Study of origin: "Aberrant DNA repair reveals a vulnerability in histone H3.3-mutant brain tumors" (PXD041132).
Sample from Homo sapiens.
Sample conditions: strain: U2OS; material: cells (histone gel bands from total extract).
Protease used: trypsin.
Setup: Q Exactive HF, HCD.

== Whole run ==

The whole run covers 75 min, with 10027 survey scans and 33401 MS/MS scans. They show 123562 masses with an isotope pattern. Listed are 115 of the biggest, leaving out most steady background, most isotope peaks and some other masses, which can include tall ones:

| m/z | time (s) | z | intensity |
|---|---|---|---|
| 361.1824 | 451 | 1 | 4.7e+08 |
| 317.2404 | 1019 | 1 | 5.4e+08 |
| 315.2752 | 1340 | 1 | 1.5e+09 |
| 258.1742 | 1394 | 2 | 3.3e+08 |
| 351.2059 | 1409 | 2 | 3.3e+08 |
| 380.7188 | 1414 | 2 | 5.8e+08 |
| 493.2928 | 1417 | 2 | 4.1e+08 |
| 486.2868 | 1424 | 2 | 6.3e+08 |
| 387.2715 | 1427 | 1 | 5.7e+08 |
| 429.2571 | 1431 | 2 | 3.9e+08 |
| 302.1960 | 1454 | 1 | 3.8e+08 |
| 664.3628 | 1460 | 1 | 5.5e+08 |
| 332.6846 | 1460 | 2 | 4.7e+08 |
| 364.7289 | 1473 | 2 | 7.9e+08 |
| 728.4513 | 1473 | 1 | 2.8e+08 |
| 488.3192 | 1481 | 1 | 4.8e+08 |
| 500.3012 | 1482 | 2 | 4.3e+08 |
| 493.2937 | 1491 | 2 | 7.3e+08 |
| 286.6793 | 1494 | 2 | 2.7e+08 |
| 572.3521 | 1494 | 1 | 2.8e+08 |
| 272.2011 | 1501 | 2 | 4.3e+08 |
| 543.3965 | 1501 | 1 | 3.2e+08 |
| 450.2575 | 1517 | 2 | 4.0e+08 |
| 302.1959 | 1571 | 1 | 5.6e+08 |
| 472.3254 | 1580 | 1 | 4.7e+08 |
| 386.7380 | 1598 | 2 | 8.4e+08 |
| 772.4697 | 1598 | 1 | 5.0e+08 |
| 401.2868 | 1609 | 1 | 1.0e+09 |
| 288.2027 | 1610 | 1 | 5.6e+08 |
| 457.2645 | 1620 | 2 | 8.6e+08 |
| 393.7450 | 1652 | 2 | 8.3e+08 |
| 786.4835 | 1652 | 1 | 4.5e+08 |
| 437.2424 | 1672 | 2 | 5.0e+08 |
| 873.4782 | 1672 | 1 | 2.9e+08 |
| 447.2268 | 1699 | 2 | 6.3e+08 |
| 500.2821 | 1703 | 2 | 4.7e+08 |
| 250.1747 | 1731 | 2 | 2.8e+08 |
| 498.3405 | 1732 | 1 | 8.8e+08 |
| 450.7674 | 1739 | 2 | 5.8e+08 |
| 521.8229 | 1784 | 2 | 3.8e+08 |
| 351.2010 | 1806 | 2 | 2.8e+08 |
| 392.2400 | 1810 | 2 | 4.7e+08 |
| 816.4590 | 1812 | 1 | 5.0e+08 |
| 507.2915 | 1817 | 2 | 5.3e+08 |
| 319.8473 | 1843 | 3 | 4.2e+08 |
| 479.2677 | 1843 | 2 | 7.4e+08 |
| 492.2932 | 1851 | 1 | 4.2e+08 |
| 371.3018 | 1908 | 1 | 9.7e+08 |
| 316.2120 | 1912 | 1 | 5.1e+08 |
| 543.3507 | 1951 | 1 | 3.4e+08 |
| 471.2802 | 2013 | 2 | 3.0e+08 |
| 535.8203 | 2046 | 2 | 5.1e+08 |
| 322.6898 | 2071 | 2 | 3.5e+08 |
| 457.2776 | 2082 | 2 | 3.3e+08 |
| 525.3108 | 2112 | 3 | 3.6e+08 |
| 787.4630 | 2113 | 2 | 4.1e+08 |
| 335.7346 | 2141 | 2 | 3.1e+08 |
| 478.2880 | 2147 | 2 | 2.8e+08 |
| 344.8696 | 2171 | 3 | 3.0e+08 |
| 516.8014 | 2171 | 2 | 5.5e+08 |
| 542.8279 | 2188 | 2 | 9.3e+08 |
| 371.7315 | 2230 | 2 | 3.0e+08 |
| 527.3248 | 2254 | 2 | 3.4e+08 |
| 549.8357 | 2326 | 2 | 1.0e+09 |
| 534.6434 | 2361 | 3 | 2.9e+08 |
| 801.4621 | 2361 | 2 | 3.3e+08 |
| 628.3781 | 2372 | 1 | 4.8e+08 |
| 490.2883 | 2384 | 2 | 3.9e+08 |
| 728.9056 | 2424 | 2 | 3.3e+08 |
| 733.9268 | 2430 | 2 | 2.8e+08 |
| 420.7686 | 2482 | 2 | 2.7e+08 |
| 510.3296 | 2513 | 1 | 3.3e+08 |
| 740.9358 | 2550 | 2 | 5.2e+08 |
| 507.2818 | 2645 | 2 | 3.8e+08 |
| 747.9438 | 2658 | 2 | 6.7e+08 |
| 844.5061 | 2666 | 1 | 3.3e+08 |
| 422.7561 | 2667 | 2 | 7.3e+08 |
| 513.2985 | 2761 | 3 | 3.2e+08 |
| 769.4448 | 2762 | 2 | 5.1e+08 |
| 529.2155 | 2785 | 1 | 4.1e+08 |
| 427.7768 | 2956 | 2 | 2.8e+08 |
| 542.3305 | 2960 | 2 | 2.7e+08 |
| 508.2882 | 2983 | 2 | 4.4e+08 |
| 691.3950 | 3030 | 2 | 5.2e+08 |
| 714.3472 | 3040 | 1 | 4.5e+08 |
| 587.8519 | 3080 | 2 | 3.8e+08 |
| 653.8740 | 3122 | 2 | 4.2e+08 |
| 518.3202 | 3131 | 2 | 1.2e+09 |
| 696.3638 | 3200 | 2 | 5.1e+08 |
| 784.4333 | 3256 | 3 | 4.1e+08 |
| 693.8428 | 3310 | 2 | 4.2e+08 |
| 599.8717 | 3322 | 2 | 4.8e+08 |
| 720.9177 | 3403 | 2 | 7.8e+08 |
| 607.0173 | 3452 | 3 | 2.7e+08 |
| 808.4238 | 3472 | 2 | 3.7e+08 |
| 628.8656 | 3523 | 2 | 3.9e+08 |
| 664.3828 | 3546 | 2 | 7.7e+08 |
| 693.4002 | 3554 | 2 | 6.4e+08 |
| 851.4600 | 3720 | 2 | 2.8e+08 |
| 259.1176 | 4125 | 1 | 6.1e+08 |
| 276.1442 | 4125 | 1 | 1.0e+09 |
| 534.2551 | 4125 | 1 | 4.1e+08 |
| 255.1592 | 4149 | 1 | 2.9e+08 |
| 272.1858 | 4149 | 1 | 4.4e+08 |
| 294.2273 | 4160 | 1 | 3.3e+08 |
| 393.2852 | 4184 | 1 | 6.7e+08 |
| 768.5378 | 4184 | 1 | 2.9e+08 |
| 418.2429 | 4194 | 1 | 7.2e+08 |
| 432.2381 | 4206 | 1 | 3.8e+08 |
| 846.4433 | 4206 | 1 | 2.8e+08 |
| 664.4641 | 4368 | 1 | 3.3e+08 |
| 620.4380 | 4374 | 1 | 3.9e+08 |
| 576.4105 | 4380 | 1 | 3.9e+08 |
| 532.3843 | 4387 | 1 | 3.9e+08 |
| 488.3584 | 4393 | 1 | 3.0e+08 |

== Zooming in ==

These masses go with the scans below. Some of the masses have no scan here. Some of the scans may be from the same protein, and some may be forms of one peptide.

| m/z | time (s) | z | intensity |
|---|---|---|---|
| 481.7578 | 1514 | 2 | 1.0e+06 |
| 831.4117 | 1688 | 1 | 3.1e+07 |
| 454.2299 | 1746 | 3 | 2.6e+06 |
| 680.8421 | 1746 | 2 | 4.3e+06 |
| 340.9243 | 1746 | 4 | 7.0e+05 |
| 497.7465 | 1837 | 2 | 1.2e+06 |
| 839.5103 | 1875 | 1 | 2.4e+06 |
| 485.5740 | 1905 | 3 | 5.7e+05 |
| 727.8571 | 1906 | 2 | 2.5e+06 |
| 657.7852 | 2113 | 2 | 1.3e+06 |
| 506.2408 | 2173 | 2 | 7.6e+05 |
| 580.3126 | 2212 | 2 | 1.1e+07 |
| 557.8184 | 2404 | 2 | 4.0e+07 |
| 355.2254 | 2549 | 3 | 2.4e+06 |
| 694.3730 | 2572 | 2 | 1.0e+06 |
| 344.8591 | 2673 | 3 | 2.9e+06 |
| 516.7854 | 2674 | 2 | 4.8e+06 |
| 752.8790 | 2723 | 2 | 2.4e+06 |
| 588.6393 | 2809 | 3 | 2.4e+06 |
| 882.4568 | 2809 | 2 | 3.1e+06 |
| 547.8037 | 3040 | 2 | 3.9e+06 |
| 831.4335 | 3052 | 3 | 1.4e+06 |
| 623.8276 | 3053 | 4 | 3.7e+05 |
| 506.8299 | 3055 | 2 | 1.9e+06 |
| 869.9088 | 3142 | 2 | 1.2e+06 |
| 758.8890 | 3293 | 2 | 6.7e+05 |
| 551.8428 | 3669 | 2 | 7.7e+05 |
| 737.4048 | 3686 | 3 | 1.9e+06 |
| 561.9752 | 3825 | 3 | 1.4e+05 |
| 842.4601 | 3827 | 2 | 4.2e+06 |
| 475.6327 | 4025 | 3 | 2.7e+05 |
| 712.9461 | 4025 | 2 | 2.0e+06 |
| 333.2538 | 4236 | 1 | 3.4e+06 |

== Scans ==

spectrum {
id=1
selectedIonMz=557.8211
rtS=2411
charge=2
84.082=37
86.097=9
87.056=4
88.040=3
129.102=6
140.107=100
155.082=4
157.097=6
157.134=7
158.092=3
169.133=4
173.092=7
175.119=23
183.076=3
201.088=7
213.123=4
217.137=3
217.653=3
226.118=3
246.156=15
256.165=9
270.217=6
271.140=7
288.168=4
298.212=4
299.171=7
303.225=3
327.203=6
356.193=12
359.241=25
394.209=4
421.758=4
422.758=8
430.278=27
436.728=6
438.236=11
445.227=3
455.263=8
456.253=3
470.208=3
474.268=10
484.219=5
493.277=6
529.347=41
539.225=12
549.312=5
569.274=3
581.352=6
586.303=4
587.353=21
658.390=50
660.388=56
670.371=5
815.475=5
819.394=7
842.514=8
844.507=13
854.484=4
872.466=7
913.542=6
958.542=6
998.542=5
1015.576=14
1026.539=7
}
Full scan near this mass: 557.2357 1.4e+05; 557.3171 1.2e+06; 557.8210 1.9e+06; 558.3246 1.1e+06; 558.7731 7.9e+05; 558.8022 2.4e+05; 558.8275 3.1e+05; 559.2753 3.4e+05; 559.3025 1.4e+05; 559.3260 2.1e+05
Top candidate: VGNK(prop)MVK(prop)AR (90%)
Labelled peaks: 175.119 y1; 246.156 y2; 430.278 y3; 529.347 y4; 660.388 y5; 844.507 y6; 422.758 y6²⁺; 1015.576 y8; 157.097 b2; 271.140 b3; 455.263 b4; 586.303 b5; 158.092 y1-NH3; 998.542 y8-NH3; 438.236 b4-NH3; 569.274 b5-NH3; 129.102 a2; 549.312 precursor-NH3²⁺; 356.193 internal GNK(prop); 87.056 N immonium

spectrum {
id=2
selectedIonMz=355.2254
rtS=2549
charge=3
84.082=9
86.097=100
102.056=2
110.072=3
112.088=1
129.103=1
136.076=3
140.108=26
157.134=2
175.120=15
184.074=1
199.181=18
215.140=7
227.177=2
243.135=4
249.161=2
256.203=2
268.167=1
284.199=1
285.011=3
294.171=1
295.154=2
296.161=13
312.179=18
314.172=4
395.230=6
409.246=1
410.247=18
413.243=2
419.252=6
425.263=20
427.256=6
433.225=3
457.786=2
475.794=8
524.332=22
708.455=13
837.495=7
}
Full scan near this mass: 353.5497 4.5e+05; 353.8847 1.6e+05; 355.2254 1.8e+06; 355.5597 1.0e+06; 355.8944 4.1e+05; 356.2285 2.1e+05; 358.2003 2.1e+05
Top candidate: IIEK(prop)VIHR (90%)
Labelled peaks: 175.120 y1; 312.179 y2; 425.263 y3; 524.332 y4; 708.455 y5; 837.495 y6; 419.252 y6²⁺; 475.794 y7²⁺; 227.177 b2; 294.171 y2-H2O; 295.154 y2-NH3; 410.247 y6-H2O²⁺; 199.181 a2; 215.140 internal IE-CO; 243.135 internal IE; 256.203 internal K(prop)V-CO; 284.199 internal K(prop)V; 296.161 internal EK(prop)-H2O; 314.172 internal EK(prop); 395.230 internal EK(prop)V-H2O; 409.246 internal IEK(prop)-H2O; 413.243 internal EK(prop)V; 427.256 internal IEK(prop); 86.097 L/I immonium; 102.056 E immonium; 110.072 H immonium; 112.088 R-NH3 immonium

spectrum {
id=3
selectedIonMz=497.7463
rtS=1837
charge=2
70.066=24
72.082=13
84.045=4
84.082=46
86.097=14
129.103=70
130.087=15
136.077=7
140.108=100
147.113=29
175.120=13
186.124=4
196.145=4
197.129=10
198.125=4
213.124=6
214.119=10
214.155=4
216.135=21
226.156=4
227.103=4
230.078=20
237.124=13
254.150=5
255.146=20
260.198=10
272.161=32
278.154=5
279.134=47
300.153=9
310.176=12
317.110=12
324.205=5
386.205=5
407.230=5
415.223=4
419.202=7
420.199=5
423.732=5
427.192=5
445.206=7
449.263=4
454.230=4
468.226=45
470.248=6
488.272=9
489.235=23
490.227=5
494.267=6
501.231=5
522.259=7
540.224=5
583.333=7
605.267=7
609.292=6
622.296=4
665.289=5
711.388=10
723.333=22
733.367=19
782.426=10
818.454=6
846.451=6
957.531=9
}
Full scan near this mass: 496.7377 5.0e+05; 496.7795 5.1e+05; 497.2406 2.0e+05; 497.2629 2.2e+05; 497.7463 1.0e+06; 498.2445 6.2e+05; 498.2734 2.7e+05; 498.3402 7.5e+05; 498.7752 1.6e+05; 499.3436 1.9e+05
Top candidate: SK(prop)NDSKPY (90%)
Labelled peaks: 279.134 y2; 407.230 y3; 494.267 y4; 609.292 y5; 723.333 y6; 454.230 y7²⁺; 272.161 b2; 386.205 b3; 501.231 b4; 254.150 b2-H2O; 489.235 precursor-NH3²⁺; 317.110 internal NDS; 445.206 internal NDSK; 70.066 P immonium; 84.082 K-NH3 immonium; 136.077 Y immonium

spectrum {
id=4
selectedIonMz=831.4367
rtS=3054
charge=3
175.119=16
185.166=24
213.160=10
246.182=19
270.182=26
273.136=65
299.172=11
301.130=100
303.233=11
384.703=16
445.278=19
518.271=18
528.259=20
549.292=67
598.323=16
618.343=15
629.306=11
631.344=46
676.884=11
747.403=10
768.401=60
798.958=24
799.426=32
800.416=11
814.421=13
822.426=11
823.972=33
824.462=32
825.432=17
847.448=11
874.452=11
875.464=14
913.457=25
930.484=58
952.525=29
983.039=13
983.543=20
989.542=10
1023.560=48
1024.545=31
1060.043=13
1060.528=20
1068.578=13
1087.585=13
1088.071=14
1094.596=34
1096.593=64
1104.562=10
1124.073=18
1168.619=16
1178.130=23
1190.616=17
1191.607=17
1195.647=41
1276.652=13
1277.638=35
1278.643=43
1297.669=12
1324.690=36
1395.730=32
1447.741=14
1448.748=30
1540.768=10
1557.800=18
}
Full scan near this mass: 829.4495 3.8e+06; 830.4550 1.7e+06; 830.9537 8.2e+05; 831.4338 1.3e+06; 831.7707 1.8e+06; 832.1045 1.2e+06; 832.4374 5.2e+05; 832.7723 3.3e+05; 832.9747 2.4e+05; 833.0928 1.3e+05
Top candidate: HYGGLTGLNK(prop)AETAAK(prop)HGEAQVK (90%)
Labelled peaks: 246.182 y2; 445.278 y4; 631.344 y6; 768.401 y7; 384.703 y7²⁺; 952.525 y8; 1023.560 y9; 1094.596 y10; 1195.647 y11; 598.323 y11²⁺; 1324.690 y12; 1395.730 y13; 847.448 y15²⁺; 983.039 y18²⁺; 1096.593 y21²⁺; 1178.130 y22²⁺; 301.130 b2; 528.259 b5; 629.306 b6; 913.457 b9; 549.292 b10²⁺; 1168.619 b11; 1297.669 b12; 1540.768 b15; 1060.043 b20²⁺; 1124.073 b21²⁺; 1087.585 y21-H2O²⁺; 1088.071 y21-NH3²⁺; 273.136 a2; 825.432 precursor-H2O³⁺; 299.172 internal NK(prop); 983.543 y18²⁺ isotope

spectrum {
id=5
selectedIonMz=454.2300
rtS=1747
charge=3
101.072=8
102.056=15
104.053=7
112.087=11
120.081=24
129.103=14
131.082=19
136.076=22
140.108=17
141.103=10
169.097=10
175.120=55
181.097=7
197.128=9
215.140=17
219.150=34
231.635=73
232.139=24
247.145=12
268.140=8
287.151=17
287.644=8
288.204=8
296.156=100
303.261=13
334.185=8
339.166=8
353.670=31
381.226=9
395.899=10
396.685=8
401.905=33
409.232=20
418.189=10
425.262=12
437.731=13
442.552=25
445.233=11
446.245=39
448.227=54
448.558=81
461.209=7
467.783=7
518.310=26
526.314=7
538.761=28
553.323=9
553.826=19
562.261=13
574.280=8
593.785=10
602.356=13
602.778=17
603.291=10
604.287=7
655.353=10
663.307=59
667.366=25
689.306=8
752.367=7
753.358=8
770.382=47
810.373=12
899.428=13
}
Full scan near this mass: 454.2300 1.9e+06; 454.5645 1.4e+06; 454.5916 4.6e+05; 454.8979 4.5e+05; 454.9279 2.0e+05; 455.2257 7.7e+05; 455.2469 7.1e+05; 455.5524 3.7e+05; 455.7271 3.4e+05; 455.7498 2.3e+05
Top candidate: QRLQEDEMRR (99%)
Labelled peaks: 175.120 y1; 231.635 y3²⁺; 296.156 y4²⁺; 353.670 y5²⁺; 418.189 y6²⁺; 538.761 y8²⁺; 526.314 b4; 655.353 b5; 770.382 b6; 899.428 b7; 593.785 b9²⁺; 445.233 y3-NH3; 574.280 y4-NH3; 287.151 y4-H2O²⁺; 287.644 y4-NH3²⁺; 689.306 y5-NH3; 268.140 b2-NH3; 381.226 b3-NH3; 752.367 b6-H2O; 753.358 b6-NH3; 101.072 a1; 448.227 precursor-H2O³⁺; 448.558 precursor-NH3³⁺; 102.056 E immonium; 104.053 M immonium; 112.087 R-NH3 immonium

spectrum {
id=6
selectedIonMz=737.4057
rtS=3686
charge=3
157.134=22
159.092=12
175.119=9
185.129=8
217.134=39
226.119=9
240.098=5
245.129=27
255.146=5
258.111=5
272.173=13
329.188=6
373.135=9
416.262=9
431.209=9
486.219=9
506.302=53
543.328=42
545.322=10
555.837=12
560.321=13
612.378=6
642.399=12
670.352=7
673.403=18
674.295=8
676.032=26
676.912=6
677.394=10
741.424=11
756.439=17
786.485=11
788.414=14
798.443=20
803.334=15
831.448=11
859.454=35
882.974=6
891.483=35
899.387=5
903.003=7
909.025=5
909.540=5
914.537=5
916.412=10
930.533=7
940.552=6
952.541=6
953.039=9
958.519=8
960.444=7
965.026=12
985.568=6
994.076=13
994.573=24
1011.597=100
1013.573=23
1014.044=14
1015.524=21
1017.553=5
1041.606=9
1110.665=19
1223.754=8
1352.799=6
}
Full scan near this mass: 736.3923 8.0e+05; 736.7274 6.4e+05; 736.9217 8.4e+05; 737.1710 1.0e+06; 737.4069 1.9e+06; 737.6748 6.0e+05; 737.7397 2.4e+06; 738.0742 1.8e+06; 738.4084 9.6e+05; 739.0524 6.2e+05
Top candidate: ALPFWNEEIVPQIKEGK(prop)R (85%)
Labelled peaks: 175.119 y1; 416.262 y3; 673.403 y5; 786.485 y6; 914.537 y7; 1011.597 y8; 506.302 y8²⁺; 1110.665 y9; 555.837 y9²⁺; 1223.754 y10; 612.378 y10²⁺; 1352.799 y11; 741.424 y12²⁺; 798.443 y13²⁺; 891.483 y14²⁺; 965.026 y15²⁺; 676.032 y16³⁺; 185.129 b2; 994.573 y8-NH3; 882.974 y14-NH3²⁺; 157.134 a2; 217.134 internal PF-CO; 226.119 internal PQ; 245.129 internal PF; 373.135 internal NEE; 431.209 internal PFW; 486.219 internal NEEI; 674.295 internal PFWNE; 803.334 internal PFWNEE; 159.092 W immonium

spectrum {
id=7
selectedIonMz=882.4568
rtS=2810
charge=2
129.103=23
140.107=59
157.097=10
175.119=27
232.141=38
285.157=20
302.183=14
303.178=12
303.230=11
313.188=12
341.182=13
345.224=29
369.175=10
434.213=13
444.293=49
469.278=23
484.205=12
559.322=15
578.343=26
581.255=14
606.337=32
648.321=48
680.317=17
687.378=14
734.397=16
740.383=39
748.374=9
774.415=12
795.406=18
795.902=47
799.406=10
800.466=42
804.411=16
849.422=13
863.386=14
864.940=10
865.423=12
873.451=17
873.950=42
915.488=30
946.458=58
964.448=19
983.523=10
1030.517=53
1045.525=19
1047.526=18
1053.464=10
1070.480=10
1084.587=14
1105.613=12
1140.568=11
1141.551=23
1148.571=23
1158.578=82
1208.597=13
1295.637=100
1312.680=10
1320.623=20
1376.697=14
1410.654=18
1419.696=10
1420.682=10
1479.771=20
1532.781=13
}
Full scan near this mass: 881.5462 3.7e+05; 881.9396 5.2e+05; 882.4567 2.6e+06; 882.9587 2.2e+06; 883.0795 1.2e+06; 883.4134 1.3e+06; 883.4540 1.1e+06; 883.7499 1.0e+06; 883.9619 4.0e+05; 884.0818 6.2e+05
Top candidate: GVQK(prop)HQDDLQDVIGR (90%)
Labelled peaks: 175.119 y1; 232.141 y2; 345.224 y3; 444.293 y4; 559.322 y5; 687.378 y6; 800.466 y7; 915.488 y8; 1030.517 y9; 1158.578 y10; 1295.637 y11; 648.321 y11²⁺; 1479.771 y12; 740.383 y12²⁺; 804.411 y13²⁺; 157.097 b2; 285.157 b3; 469.278 b4; 606.337 b5; 734.397 b6; 849.422 b7; 964.448 b8; 1320.623 b11; 1419.696 b12; 1532.781 b13; 795.406 b14²⁺; 1140.568 y10-H2O; 1141.551 y10-NH3; 795.902 y13-NH3²⁺; 129.103 a2; 578.343 a5; 873.451 precursor-H2O²⁺; 873.950 precursor-NH3²⁺; 313.188 internal QK(prop)

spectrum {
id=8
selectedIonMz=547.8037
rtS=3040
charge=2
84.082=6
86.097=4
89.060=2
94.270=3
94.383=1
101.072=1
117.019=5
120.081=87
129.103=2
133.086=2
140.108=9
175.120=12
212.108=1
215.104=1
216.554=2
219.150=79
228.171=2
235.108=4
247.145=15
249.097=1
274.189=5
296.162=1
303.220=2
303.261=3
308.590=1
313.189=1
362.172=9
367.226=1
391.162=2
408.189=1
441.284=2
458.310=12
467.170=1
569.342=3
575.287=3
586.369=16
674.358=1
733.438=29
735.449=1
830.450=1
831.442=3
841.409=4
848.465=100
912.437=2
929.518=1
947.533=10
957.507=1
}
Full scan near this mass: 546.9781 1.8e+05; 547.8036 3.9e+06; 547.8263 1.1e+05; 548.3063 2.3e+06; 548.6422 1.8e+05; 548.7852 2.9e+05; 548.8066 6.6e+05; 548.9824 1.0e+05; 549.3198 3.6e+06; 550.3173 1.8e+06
Top candidate: FVDFQK(prop)VR (90%)
Labelled peaks: 175.120 y1; 274.189 y2; 458.310 y3; 586.369 y4; 733.438 y5; 367.226 y5²⁺; 848.465 y6; 947.533 y7; 247.145 b2; 362.172 b3; 441.284 y3-NH3; 569.342 y4-NH3; 830.450 y6-H2O; 831.442 y6-NH3; 929.518 y7-H2O; 219.150 a2; 215.104 internal VD; 313.189 internal QK(prop); 391.162 internal DFQ; 575.287 internal DFQK(prop); 101.072 Q immonium; 120.081 F immonium

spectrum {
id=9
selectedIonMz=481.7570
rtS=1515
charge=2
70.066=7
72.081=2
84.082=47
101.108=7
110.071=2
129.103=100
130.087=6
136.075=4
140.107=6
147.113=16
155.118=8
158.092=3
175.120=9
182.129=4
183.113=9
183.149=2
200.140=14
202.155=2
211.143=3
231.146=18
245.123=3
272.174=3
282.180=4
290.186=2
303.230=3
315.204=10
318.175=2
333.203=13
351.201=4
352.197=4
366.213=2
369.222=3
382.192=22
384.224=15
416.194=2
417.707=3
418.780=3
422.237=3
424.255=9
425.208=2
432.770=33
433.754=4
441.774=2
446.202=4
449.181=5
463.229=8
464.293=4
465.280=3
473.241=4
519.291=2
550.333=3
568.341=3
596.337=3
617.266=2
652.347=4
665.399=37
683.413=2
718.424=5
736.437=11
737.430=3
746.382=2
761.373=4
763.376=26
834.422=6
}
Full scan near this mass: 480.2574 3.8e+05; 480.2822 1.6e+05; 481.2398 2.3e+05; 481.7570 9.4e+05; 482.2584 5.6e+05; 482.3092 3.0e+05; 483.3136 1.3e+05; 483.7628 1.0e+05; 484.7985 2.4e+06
Top candidate: unidentified

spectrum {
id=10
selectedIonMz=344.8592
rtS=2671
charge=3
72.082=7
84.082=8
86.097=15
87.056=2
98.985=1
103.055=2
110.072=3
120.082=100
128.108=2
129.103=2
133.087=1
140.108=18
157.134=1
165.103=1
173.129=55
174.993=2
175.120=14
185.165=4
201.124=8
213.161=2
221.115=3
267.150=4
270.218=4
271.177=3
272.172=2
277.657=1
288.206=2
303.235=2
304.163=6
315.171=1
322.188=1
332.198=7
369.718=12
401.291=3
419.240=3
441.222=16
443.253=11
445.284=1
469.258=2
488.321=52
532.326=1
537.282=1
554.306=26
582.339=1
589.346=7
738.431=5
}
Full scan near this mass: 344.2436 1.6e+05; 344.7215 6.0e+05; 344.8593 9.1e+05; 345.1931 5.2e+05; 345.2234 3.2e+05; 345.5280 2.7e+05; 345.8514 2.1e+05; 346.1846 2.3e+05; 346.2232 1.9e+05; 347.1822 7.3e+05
Top candidate: FFK(prop)LHER (90%)
Labelled peaks: 175.120 y1; 304.163 y2; 441.222 y3; 221.115 y3²⁺; 554.306 y4; 277.657 y4²⁺; 738.431 y5; 369.718 y5²⁺; 443.253 y6²⁺; 537.282 y4-NH3; 267.150 a2; 332.198 internal FK(prop); 445.284 internal FK(prop)L; 582.339 internal FK(prop)LH; 86.097 L/I immonium; 110.072 H immonium; 120.082 F immonium

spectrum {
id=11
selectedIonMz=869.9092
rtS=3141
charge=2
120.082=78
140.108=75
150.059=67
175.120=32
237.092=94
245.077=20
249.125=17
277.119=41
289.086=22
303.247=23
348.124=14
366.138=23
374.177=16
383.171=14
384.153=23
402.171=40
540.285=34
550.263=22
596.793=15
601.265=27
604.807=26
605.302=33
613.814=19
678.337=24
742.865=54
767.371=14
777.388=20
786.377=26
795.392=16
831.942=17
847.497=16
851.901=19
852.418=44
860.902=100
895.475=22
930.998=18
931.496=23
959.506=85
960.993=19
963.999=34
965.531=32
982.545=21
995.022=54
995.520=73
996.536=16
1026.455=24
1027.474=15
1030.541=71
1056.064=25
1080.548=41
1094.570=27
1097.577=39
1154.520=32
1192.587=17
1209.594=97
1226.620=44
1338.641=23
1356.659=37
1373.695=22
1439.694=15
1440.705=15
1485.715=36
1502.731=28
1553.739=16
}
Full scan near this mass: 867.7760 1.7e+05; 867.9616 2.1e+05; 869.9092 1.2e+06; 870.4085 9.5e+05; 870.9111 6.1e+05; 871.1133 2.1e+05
Top candidate: QGNTK(prop)QRIDEFESM (90%)
Labelled peaks: 150.059 y1; 237.092 y2; 366.138 y3; 1026.455 y8; 1154.520 y9; 1338.641 y10; 1439.694 y11; 1553.739 y12; 982.545 b8; 1097.577 b9; 1226.620 b10; 613.814 b10²⁺; 1373.695 b11; 1502.731 b12; 795.392 b13²⁺; 348.124 y3-H2O; 383.171 b4-H2O; 384.153 b4-NH3; 965.531 b8-NH3; 1080.548 b9-NH3; 540.285 b9-H2O²⁺; 1209.594 b10-NH3; 604.807 b10-H2O²⁺; 605.302 b10-NH3²⁺; 1356.659 b11-NH3; 678.337 b11-H2O²⁺; 1485.715 b12-NH3; 742.865 b12-H2O²⁺; 786.377 b13-H2O²⁺; 860.902 precursor-H2O²⁺; 245.077 internal DE; 249.125 internal EF-CO; 277.119 internal EF; 120.082 F immonium; 1440.705 y11 isotope

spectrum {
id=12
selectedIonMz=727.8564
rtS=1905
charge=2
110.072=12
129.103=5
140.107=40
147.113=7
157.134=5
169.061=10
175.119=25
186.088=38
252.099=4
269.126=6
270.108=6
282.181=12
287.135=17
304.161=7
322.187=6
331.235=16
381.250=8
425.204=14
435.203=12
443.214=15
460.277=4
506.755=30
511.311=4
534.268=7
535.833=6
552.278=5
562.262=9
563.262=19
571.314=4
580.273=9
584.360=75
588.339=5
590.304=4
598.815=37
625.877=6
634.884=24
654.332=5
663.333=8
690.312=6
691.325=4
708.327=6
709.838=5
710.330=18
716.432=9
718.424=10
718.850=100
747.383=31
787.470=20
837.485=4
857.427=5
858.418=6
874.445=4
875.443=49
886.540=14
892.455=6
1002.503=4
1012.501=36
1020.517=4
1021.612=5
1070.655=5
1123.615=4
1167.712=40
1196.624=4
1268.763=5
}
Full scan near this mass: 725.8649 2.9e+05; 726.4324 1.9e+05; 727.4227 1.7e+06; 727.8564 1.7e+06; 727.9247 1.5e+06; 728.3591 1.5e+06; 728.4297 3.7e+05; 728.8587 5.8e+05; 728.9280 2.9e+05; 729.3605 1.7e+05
Top candidate: EEK(prop)HQK(prop)QMER (90%)
Labelled peaks: 175.119 y1; 304.161 y2; 435.203 y3; 563.262 y4; 747.383 y5; 875.443 y6; 1012.501 y7; 506.755 y7²⁺; 1196.624 y8; 598.815 y8²⁺; 663.333 y9²⁺; 443.214 b3; 580.273 b4; 708.327 b5; 892.455 b6; 1020.517 b7; 287.135 y2-NH3; 857.427 y6-H2O; 858.418 y6-NH3; 590.304 y8-NH3²⁺; 654.332 y9-H2O²⁺; 425.204 b3-H2O; 562.262 b4-H2O; 874.445 b6-H2O; 1002.503 b7-H2O; 552.278 a4; 718.850 precursor-H2O²⁺; 322.187 internal K(prop)H; 110.072 H immonium

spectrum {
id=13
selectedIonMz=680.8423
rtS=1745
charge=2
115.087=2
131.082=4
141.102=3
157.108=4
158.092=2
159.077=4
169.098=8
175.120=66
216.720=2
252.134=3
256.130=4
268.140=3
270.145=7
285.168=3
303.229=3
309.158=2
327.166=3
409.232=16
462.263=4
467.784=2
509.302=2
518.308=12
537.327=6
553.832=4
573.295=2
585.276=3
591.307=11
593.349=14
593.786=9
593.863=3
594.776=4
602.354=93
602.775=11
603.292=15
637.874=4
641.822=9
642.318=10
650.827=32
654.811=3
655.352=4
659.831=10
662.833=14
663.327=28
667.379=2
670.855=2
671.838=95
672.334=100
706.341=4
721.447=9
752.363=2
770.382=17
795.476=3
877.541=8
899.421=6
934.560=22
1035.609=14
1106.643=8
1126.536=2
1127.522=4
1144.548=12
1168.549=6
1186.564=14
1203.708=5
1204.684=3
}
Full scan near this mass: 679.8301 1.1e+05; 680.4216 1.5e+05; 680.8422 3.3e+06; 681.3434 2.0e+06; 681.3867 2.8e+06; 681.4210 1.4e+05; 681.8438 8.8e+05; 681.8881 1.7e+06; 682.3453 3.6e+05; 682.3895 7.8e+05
The same neutral mass as scan 5, in a different charge state and at about the same time. The peaks in common include scan 5's b5, b6, b7, b9²⁺ and y1.
Top candidate: QRLQEDEMRR (99%)
Labelled peaks: 175.120 y1; 462.263 y3; 591.307 y4; 706.341 y5; 285.168 b2; 655.352 b5; 770.382 b6; 899.421 b7; 1186.564 b9; 593.786 b9²⁺; 157.108 y1-H2O; 158.092 y1-NH3; 573.295 y4-H2O; 268.140 b2-NH3; 752.363 b6-H2O; 1168.549 b9-H2O; 585.276 b9-NH3²⁺; 671.838 precursor-H2O²⁺; 672.334 precursor-NH3²⁺

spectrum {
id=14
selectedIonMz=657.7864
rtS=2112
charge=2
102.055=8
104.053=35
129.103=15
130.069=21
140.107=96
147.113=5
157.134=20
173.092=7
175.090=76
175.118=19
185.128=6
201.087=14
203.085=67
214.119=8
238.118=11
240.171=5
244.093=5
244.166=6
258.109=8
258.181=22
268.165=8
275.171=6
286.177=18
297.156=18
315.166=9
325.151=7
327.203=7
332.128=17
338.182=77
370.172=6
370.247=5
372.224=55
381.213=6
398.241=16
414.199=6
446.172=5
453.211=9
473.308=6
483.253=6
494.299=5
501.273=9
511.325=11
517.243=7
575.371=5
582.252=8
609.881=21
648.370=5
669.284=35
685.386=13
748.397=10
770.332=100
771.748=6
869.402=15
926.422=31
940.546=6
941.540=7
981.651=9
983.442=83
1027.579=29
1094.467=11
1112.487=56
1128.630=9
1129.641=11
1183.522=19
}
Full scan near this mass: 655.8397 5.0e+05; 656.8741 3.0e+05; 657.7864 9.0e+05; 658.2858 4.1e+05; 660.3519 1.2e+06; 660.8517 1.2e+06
Top candidate: MAEGGVTSEDYR (99%)
Labelled peaks: 175.118 y1; 338.182 y2; 453.211 y3; 582.252 y4; 669.284 y5; 770.332 y6; 869.402 y7; 926.422 y8; 983.442 y9; 1112.487 y10; 1183.522 y11; 203.085 b2; 332.128 b3; 446.172 b5; 1094.467 y10-H2O; 175.090 a2; 173.092 internal AE-CO; 201.087 internal AE; 214.119 internal GGV; 244.093 internal EGG; 258.109 internal AEG; 315.166 internal GGVT; 102.055 E immonium; 104.053 M immonium

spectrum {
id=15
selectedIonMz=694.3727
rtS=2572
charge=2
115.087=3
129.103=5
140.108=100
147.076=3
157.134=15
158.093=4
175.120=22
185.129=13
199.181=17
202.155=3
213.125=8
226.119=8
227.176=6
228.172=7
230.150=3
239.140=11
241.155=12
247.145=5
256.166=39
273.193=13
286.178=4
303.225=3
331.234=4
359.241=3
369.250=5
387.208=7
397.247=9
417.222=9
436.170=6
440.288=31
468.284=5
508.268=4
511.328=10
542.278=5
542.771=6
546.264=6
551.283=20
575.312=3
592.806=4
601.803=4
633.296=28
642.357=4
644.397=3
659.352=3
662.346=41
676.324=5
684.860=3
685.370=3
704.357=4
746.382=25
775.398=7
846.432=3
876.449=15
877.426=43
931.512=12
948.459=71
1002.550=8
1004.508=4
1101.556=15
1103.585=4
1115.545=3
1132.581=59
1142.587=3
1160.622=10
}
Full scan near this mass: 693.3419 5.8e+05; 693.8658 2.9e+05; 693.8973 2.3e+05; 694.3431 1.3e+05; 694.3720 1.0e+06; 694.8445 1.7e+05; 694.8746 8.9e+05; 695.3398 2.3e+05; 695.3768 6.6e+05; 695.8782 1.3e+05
Top candidate: AK(prop)K(prop)AMLSEQNR (90%)
Labelled peaks: 175.120 y1; 417.222 y3; 546.264 y4; 633.296 y5; 746.382 y6; 877.426 y7; 948.459 y8; 1132.581 y9; 256.166 b2; 440.288 b3; 511.328 b4; 158.093 y1-NH3; 1115.545 y9-NH3; 239.140 b2-NH3; 228.172 a2; 685.370 precursor-H2O²⁺; 369.250 internal K(prop)K(prop); 387.208 internal K(prop)AM

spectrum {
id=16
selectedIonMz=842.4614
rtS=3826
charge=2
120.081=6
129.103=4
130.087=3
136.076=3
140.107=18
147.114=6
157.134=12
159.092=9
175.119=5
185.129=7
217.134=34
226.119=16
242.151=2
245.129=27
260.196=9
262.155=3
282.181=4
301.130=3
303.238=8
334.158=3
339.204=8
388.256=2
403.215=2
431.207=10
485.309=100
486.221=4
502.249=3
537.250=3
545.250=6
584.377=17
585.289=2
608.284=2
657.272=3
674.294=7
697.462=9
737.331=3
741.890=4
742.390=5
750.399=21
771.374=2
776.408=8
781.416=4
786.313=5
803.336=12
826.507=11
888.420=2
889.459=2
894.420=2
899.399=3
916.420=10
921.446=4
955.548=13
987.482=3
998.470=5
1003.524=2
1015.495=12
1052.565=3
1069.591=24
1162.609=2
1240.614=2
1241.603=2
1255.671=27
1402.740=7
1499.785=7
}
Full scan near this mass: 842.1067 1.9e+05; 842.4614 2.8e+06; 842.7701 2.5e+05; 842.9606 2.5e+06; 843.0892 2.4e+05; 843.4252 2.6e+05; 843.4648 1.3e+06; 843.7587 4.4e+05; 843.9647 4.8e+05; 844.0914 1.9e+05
Compared with scan 6, the neutral mass is about 526.29 Da lighter. Shared peaks include scan 6's b2. Shifted by that mass: scan 6's y5 to 147.114 (y1 here), y6 to 260.196 (y2 here), y7 to 388.256 (y3 here), y8 to 485.309 (y4 here), y9 to 584.377 (y5 here).
Top candidate: ALPFWNEEIVPQIK (99%)
Labelled peaks: 147.114 y1; 260.196 y2; 388.256 y3; 485.309 y4; 584.377 y5; 697.462 y6; 826.507 y7; 955.548 y8; 1069.591 y9; 1255.671 y10; 1402.740 y11; 1499.785 y12; 750.399 y12²⁺; 185.129 b2; 282.181 b3; 129.103 y1-H2O; 130.087 y1-NH3; 1052.565 y9-NH3; 741.890 y12-NH3²⁺; 157.134 a2; 217.134 internal PF-CO; 226.119 internal PQ; 242.151 internal QI; 245.129 internal PF; 301.130 internal WN; 334.158 internal FW; 339.204 internal PQI; 431.207 internal PFW; 486.221 internal NEEI; 545.250 internal PFWN; 674.294 internal PFWNE; 803.336 internal PFWNEE; 120.081 F immonium; 159.092 W immonium; 742.390 y12-NH3²⁺ isotope

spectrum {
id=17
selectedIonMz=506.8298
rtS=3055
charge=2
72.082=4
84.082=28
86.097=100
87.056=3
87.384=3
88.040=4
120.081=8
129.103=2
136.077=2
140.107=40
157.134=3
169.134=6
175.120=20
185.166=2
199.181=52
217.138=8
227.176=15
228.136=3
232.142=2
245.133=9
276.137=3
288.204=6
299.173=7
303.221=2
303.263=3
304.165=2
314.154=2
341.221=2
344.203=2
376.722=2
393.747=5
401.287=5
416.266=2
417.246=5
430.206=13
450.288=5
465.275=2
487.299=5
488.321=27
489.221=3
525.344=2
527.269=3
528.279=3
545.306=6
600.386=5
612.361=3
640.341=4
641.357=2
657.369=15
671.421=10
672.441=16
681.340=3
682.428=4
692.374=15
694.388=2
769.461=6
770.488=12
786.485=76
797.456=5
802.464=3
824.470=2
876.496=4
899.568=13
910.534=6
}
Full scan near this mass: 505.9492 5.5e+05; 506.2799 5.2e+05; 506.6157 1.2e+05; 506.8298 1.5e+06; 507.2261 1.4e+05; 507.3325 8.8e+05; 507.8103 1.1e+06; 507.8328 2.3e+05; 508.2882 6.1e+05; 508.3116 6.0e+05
Top candidate: LLNK(prop)SIIR (90%)
Labelled peaks: 175.120 y1; 288.204 y2; 401.287 y3; 488.321 y4; 672.441 y5; 786.485 y6; 393.747 y6²⁺; 899.568 y7; 450.288 y7²⁺; 227.176 b2; 341.221 b3; 525.344 b4; 769.461 y6-NH3; 199.181 a2; 228.136 internal LN; 299.173 internal NK(prop); 86.097 L/I immonium; 87.056 N immonium

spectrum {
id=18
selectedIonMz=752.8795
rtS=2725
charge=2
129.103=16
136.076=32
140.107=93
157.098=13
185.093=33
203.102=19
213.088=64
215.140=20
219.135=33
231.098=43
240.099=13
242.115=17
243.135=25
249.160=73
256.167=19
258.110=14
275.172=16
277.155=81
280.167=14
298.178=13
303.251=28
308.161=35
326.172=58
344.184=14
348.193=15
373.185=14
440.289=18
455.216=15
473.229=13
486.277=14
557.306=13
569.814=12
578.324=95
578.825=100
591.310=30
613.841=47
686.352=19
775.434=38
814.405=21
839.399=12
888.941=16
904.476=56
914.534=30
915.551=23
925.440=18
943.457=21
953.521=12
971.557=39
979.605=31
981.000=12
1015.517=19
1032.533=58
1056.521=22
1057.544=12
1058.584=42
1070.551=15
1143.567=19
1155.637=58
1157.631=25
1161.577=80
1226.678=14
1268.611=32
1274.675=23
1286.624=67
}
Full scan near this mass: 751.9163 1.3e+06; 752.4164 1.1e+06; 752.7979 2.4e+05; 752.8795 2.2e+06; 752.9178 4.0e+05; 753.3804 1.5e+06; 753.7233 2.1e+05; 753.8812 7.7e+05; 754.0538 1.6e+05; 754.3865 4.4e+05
Top candidate: ETIEQEK(prop)RSEIS (90%)
Labelled peaks: 219.135 y2; 591.310 y5; 775.434 y6; 904.476 y7; 1032.533 y8; 1161.577 y9; 1274.675 y10; 231.098 b2; 344.184 b3; 473.229 b4; 1070.551 b8; 1286.624 b10; 1015.517 y8-NH3; 1143.567 y9-H2O; 213.088 b2-H2O; 326.172 b3-H2O; 455.216 b4-H2O; 1268.611 b10-H2O; 203.102 a2; 373.185 internal RSE; 557.306 internal EK(prop)RS

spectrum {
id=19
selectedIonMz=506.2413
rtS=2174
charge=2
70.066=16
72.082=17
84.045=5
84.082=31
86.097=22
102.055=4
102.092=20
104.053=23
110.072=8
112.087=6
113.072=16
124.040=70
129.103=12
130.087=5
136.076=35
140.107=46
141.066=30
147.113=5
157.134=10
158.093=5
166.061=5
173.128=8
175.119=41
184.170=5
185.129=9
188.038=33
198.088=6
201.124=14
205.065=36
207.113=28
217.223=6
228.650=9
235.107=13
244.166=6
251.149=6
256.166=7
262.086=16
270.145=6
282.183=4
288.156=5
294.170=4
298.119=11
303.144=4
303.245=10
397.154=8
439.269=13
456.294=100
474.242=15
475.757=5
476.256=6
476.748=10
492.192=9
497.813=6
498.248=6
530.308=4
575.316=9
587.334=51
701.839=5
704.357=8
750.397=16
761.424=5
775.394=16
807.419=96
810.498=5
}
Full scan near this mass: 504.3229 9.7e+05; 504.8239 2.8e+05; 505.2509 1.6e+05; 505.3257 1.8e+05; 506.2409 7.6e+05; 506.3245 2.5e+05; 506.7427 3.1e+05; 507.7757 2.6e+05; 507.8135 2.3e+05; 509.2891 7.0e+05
Top candidate: GM(ox)GYMPK(prop)R (90%)
Labelled peaks: 175.119 y1; 456.294 y3; 587.334 y4; 294.170 y4²⁺; 750.397 y5; 807.419 y6; 205.065 b2; 262.086 b3; 158.093 y1-NH3; 439.269 y3-NH3; 141.066 b2-CH4SO; 198.088 b3-CH4SO; 492.192 b5-CH4SO; 474.242 precursor-CH4SO²⁺; 282.183 internal PK(prop); 70.066 P immonium; 104.053 M immonium; 112.087 R-NH3 immonium; 136.076 Y immonium

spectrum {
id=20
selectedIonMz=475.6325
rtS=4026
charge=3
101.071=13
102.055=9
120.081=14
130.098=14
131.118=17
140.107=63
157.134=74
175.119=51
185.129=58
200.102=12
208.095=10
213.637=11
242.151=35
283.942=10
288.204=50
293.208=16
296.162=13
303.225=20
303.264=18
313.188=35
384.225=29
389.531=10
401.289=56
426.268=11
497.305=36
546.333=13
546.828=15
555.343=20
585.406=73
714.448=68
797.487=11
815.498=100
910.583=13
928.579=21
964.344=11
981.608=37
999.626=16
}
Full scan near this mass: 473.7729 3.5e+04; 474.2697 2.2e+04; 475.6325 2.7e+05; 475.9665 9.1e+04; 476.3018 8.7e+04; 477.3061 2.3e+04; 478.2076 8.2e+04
Top candidate: LALQALTEK(prop)LLR (90%)
Labelled peaks: 175.119 y1; 288.204 y2; 401.289 y3; 585.406 y4; 293.208 y4²⁺; 714.448 y5; 815.498 y6; 928.579 y7; 999.626 y8; 185.129 b2; 426.268 b4; 497.305 b5; 797.487 y6-H2O; 910.583 y7-H2O; 981.608 y8-H2O; 555.343 y9-H2O²⁺; 157.134 a2; 200.102 internal QA; 242.151 internal LQ; 313.188 internal ALQ; 384.225 internal ALQA; 101.071 Q immonium; 102.055 E immonium

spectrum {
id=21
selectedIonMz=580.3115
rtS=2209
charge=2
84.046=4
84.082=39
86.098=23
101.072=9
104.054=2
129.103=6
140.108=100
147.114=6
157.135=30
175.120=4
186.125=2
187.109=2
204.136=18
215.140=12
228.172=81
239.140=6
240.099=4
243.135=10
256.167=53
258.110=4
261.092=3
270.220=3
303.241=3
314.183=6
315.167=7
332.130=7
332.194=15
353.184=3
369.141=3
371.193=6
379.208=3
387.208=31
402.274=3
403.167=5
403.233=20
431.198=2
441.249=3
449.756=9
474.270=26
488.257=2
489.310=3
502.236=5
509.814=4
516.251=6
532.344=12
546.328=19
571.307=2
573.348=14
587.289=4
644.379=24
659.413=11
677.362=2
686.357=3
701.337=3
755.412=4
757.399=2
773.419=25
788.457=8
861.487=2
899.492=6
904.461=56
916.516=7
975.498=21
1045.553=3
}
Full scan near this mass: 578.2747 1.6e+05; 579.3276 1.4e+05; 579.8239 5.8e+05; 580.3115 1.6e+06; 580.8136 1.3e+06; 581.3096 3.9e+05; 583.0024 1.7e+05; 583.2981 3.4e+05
Top candidate: K(prop)AMEAVAAQGK (90%)
Labelled peaks: 147.114 y1; 204.136 y2; 332.194 y3; 403.233 y4; 474.270 y5; 644.379 y7; 773.419 y8; 904.461 y9; 975.498 y10; 488.257 y10²⁺; 256.167 b2; 387.208 b3; 516.251 b4; 587.289 b5; 686.357 b6; 757.399 b7; 129.103 y1-H2O; 186.125 y2-H2O; 187.109 y2-NH3; 314.183 y3-H2O; 315.167 y3-NH3; 755.412 y8-H2O; 239.140 b2-NH3; 157.135 a1; 228.172 a2; 571.307 precursor-H2O²⁺; 261.092 internal ME; 332.130 internal AME; 371.193 internal EAVA; 403.167 internal AMEA; 431.198 internal MEAV; 84.046 E-H2O immonium; 84.082 K-NH3 immonium; 101.072 Q immonium; 104.054 M immonium

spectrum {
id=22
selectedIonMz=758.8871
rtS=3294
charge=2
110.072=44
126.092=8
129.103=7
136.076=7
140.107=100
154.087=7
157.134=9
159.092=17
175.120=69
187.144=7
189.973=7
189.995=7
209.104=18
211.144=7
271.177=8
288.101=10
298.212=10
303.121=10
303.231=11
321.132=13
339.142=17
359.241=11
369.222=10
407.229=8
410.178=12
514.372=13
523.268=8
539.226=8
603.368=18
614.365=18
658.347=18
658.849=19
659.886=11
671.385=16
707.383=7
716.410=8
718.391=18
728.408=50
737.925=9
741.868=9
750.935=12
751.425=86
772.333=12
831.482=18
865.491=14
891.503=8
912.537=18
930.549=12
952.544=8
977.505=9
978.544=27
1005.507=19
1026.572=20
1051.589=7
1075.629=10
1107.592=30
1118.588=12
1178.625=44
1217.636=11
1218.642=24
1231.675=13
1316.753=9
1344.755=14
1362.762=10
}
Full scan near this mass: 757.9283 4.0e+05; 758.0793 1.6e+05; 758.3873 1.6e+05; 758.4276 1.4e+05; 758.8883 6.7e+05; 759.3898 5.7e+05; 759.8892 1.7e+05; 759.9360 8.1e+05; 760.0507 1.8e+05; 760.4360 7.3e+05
Top candidate: NSHAEFLDIMK(prop)R (90%)
Labelled peaks: 175.120 y1; 359.241 y2; 603.368 y4; 718.391 y5; 831.482 y6; 978.544 y7; 1107.592 y8; 1178.625 y9; 658.347 y10²⁺; 339.142 b3; 410.178 b4; 539.226 b5; 321.132 b3-H2O; 110.072 H immonium; 658.849 y10²⁺ isotope

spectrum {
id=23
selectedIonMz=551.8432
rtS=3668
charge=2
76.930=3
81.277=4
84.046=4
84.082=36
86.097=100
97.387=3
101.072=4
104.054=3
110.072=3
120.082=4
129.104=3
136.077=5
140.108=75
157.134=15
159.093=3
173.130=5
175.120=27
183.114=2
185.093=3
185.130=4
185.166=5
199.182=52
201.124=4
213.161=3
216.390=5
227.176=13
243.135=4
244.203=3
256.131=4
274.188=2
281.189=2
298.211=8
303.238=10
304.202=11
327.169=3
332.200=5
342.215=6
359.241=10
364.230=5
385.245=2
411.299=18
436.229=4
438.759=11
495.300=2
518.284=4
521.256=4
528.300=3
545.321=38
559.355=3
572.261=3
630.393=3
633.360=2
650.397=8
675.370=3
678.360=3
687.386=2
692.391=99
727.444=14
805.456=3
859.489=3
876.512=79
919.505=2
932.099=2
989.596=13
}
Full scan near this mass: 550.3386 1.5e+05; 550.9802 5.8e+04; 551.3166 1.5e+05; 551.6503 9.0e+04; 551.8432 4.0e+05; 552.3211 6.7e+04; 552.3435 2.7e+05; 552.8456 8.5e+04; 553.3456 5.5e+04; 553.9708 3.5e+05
Top candidate: LLK(prop)FWK(prop)R (90%)
Labelled peaks: 175.120 y1; 359.241 y2; 545.321 y3; 692.391 y4; 876.512 y5; 438.759 y5²⁺; 989.596 y6; 495.300 y6²⁺; 227.176 b2; 411.299 b3; 342.215 y2-NH3; 528.300 y3-NH3; 675.370 y4-NH3; 859.489 y5-NH3; 199.182 a2; 298.211 internal LK(prop); 304.202 internal K(prop)F-CO; 332.200 internal K(prop)F; 86.097 L/I immonium; 120.082 F immonium; 159.093 W immonium

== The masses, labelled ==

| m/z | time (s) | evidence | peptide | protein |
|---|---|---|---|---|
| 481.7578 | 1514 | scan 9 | no label | - |
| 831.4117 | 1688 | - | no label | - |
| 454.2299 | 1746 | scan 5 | QRLQEDEMRR | UBXN1 |
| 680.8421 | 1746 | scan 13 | QRLQEDEMRR | UBXN1 |
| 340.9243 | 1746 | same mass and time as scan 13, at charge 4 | QRLQEDEMRR | UBXN1 |
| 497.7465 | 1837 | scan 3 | SK(prop)NDSKPY | CELF1 (or a close relative) |
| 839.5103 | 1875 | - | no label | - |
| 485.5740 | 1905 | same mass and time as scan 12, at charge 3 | EEK(prop)HQK(prop)QMER | MSN |
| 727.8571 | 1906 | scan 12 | EEK(prop)HQK(prop)QMER | MSN |
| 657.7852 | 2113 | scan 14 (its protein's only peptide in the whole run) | MAEGGVTSEDYR | ATXN3 (rests on one peptide) |
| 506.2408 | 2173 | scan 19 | GM(ox)GYMPK(prop)R | CORO1C (or a close relative) |
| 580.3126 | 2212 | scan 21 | K(prop)AMEAVAAQGK | PGAM1 (or a close relative) |
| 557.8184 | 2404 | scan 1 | VGNK(prop)MVK(prop)AR | SEPTIN10 |
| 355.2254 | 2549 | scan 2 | IIEK(prop)VIHR | MCM6 |
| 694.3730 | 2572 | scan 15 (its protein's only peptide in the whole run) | AK(prop)K(prop)AMLSEQNR | CCNE1 (rests on one peptide) |
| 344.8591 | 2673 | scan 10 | FFK(prop)LHER | CORO1C |
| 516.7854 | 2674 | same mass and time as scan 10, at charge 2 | FFK(prop)LHER | CORO1C |
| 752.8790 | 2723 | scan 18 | ETIEQEK(prop)RSEIS | TMSB10 |
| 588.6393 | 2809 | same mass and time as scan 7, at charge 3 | GVQK(prop)HQDDLQDVIGR | TATDN1 |
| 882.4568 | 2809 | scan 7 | GVQK(prop)HQDDLQDVIGR | TATDN1 |
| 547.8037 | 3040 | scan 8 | FVDFQK(prop)VR | MCM6 |
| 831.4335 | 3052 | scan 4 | HYGGLTGLNK(prop)AETAAK(prop)HGEAQVK | PGAM1 (or a close relative) |
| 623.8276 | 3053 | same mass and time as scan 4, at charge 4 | HYGGLTGLNK(prop)AETAAK(prop)HGEAQVK | PGAM1 (or a close relative) |
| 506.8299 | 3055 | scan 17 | LLNK(prop)SIIR | MCM6 |
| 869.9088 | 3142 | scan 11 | QGNTK(prop)QRIDEFESM | MSN |
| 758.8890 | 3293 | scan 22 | NSHAEFLDIMK(prop)R | TATDN1 |
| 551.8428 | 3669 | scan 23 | LLK(prop)FWK(prop)R | NAT10 |
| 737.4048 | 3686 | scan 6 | ALPFWNEEIVPQIKEGK(prop)R | PGAM1 (or a close relative) |
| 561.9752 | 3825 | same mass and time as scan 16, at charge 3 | ALPFWNEEIVPQIK | PGAM1 (or a close relative) |
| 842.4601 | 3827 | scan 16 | ALPFWNEEIVPQIK | PGAM1 (or a close relative) |
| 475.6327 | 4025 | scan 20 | LALQALTEK(prop)LLR | CKAP4 |
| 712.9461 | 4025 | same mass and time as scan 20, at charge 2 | LALQALTEK(prop)LLR | CKAP4 |
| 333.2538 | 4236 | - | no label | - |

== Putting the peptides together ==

- Scans 2, 8 and 17: 3 peptides of DNA replication licensing factor MCM6 (MCM6, Q14566). These scans cover residues 200-207, 651-658 and 772-779 of its 821 residues.
- Scans 4, 6, 16 and 21: 4 peptides of Phosphoglycerate mutase 1 (PGAM1, P18669). These scans cover residues 91-113, 163-180 and 241-251 of its 254 residues. Each could also come from a close relative.
- Scans 7 and 22: 2 peptides of Deoxyribonuclease TATDN1 (TATDN1, Q6P1N9). These scans cover residues 24-38 and 152-163 of its 297 residues.
- Scans 10 and 19: 2 peptides of Coronin-1C (CORO1C, Q9ULV4). These scans cover residues 316-323 and 335-341 of its 474 residues. 1 of the peptides could also come from a close relative.
- Scans 11 and 12: 2 peptides of Moesin (MSN, P26038). These scans cover residues 311-320 and 564-577 of its 577 residues.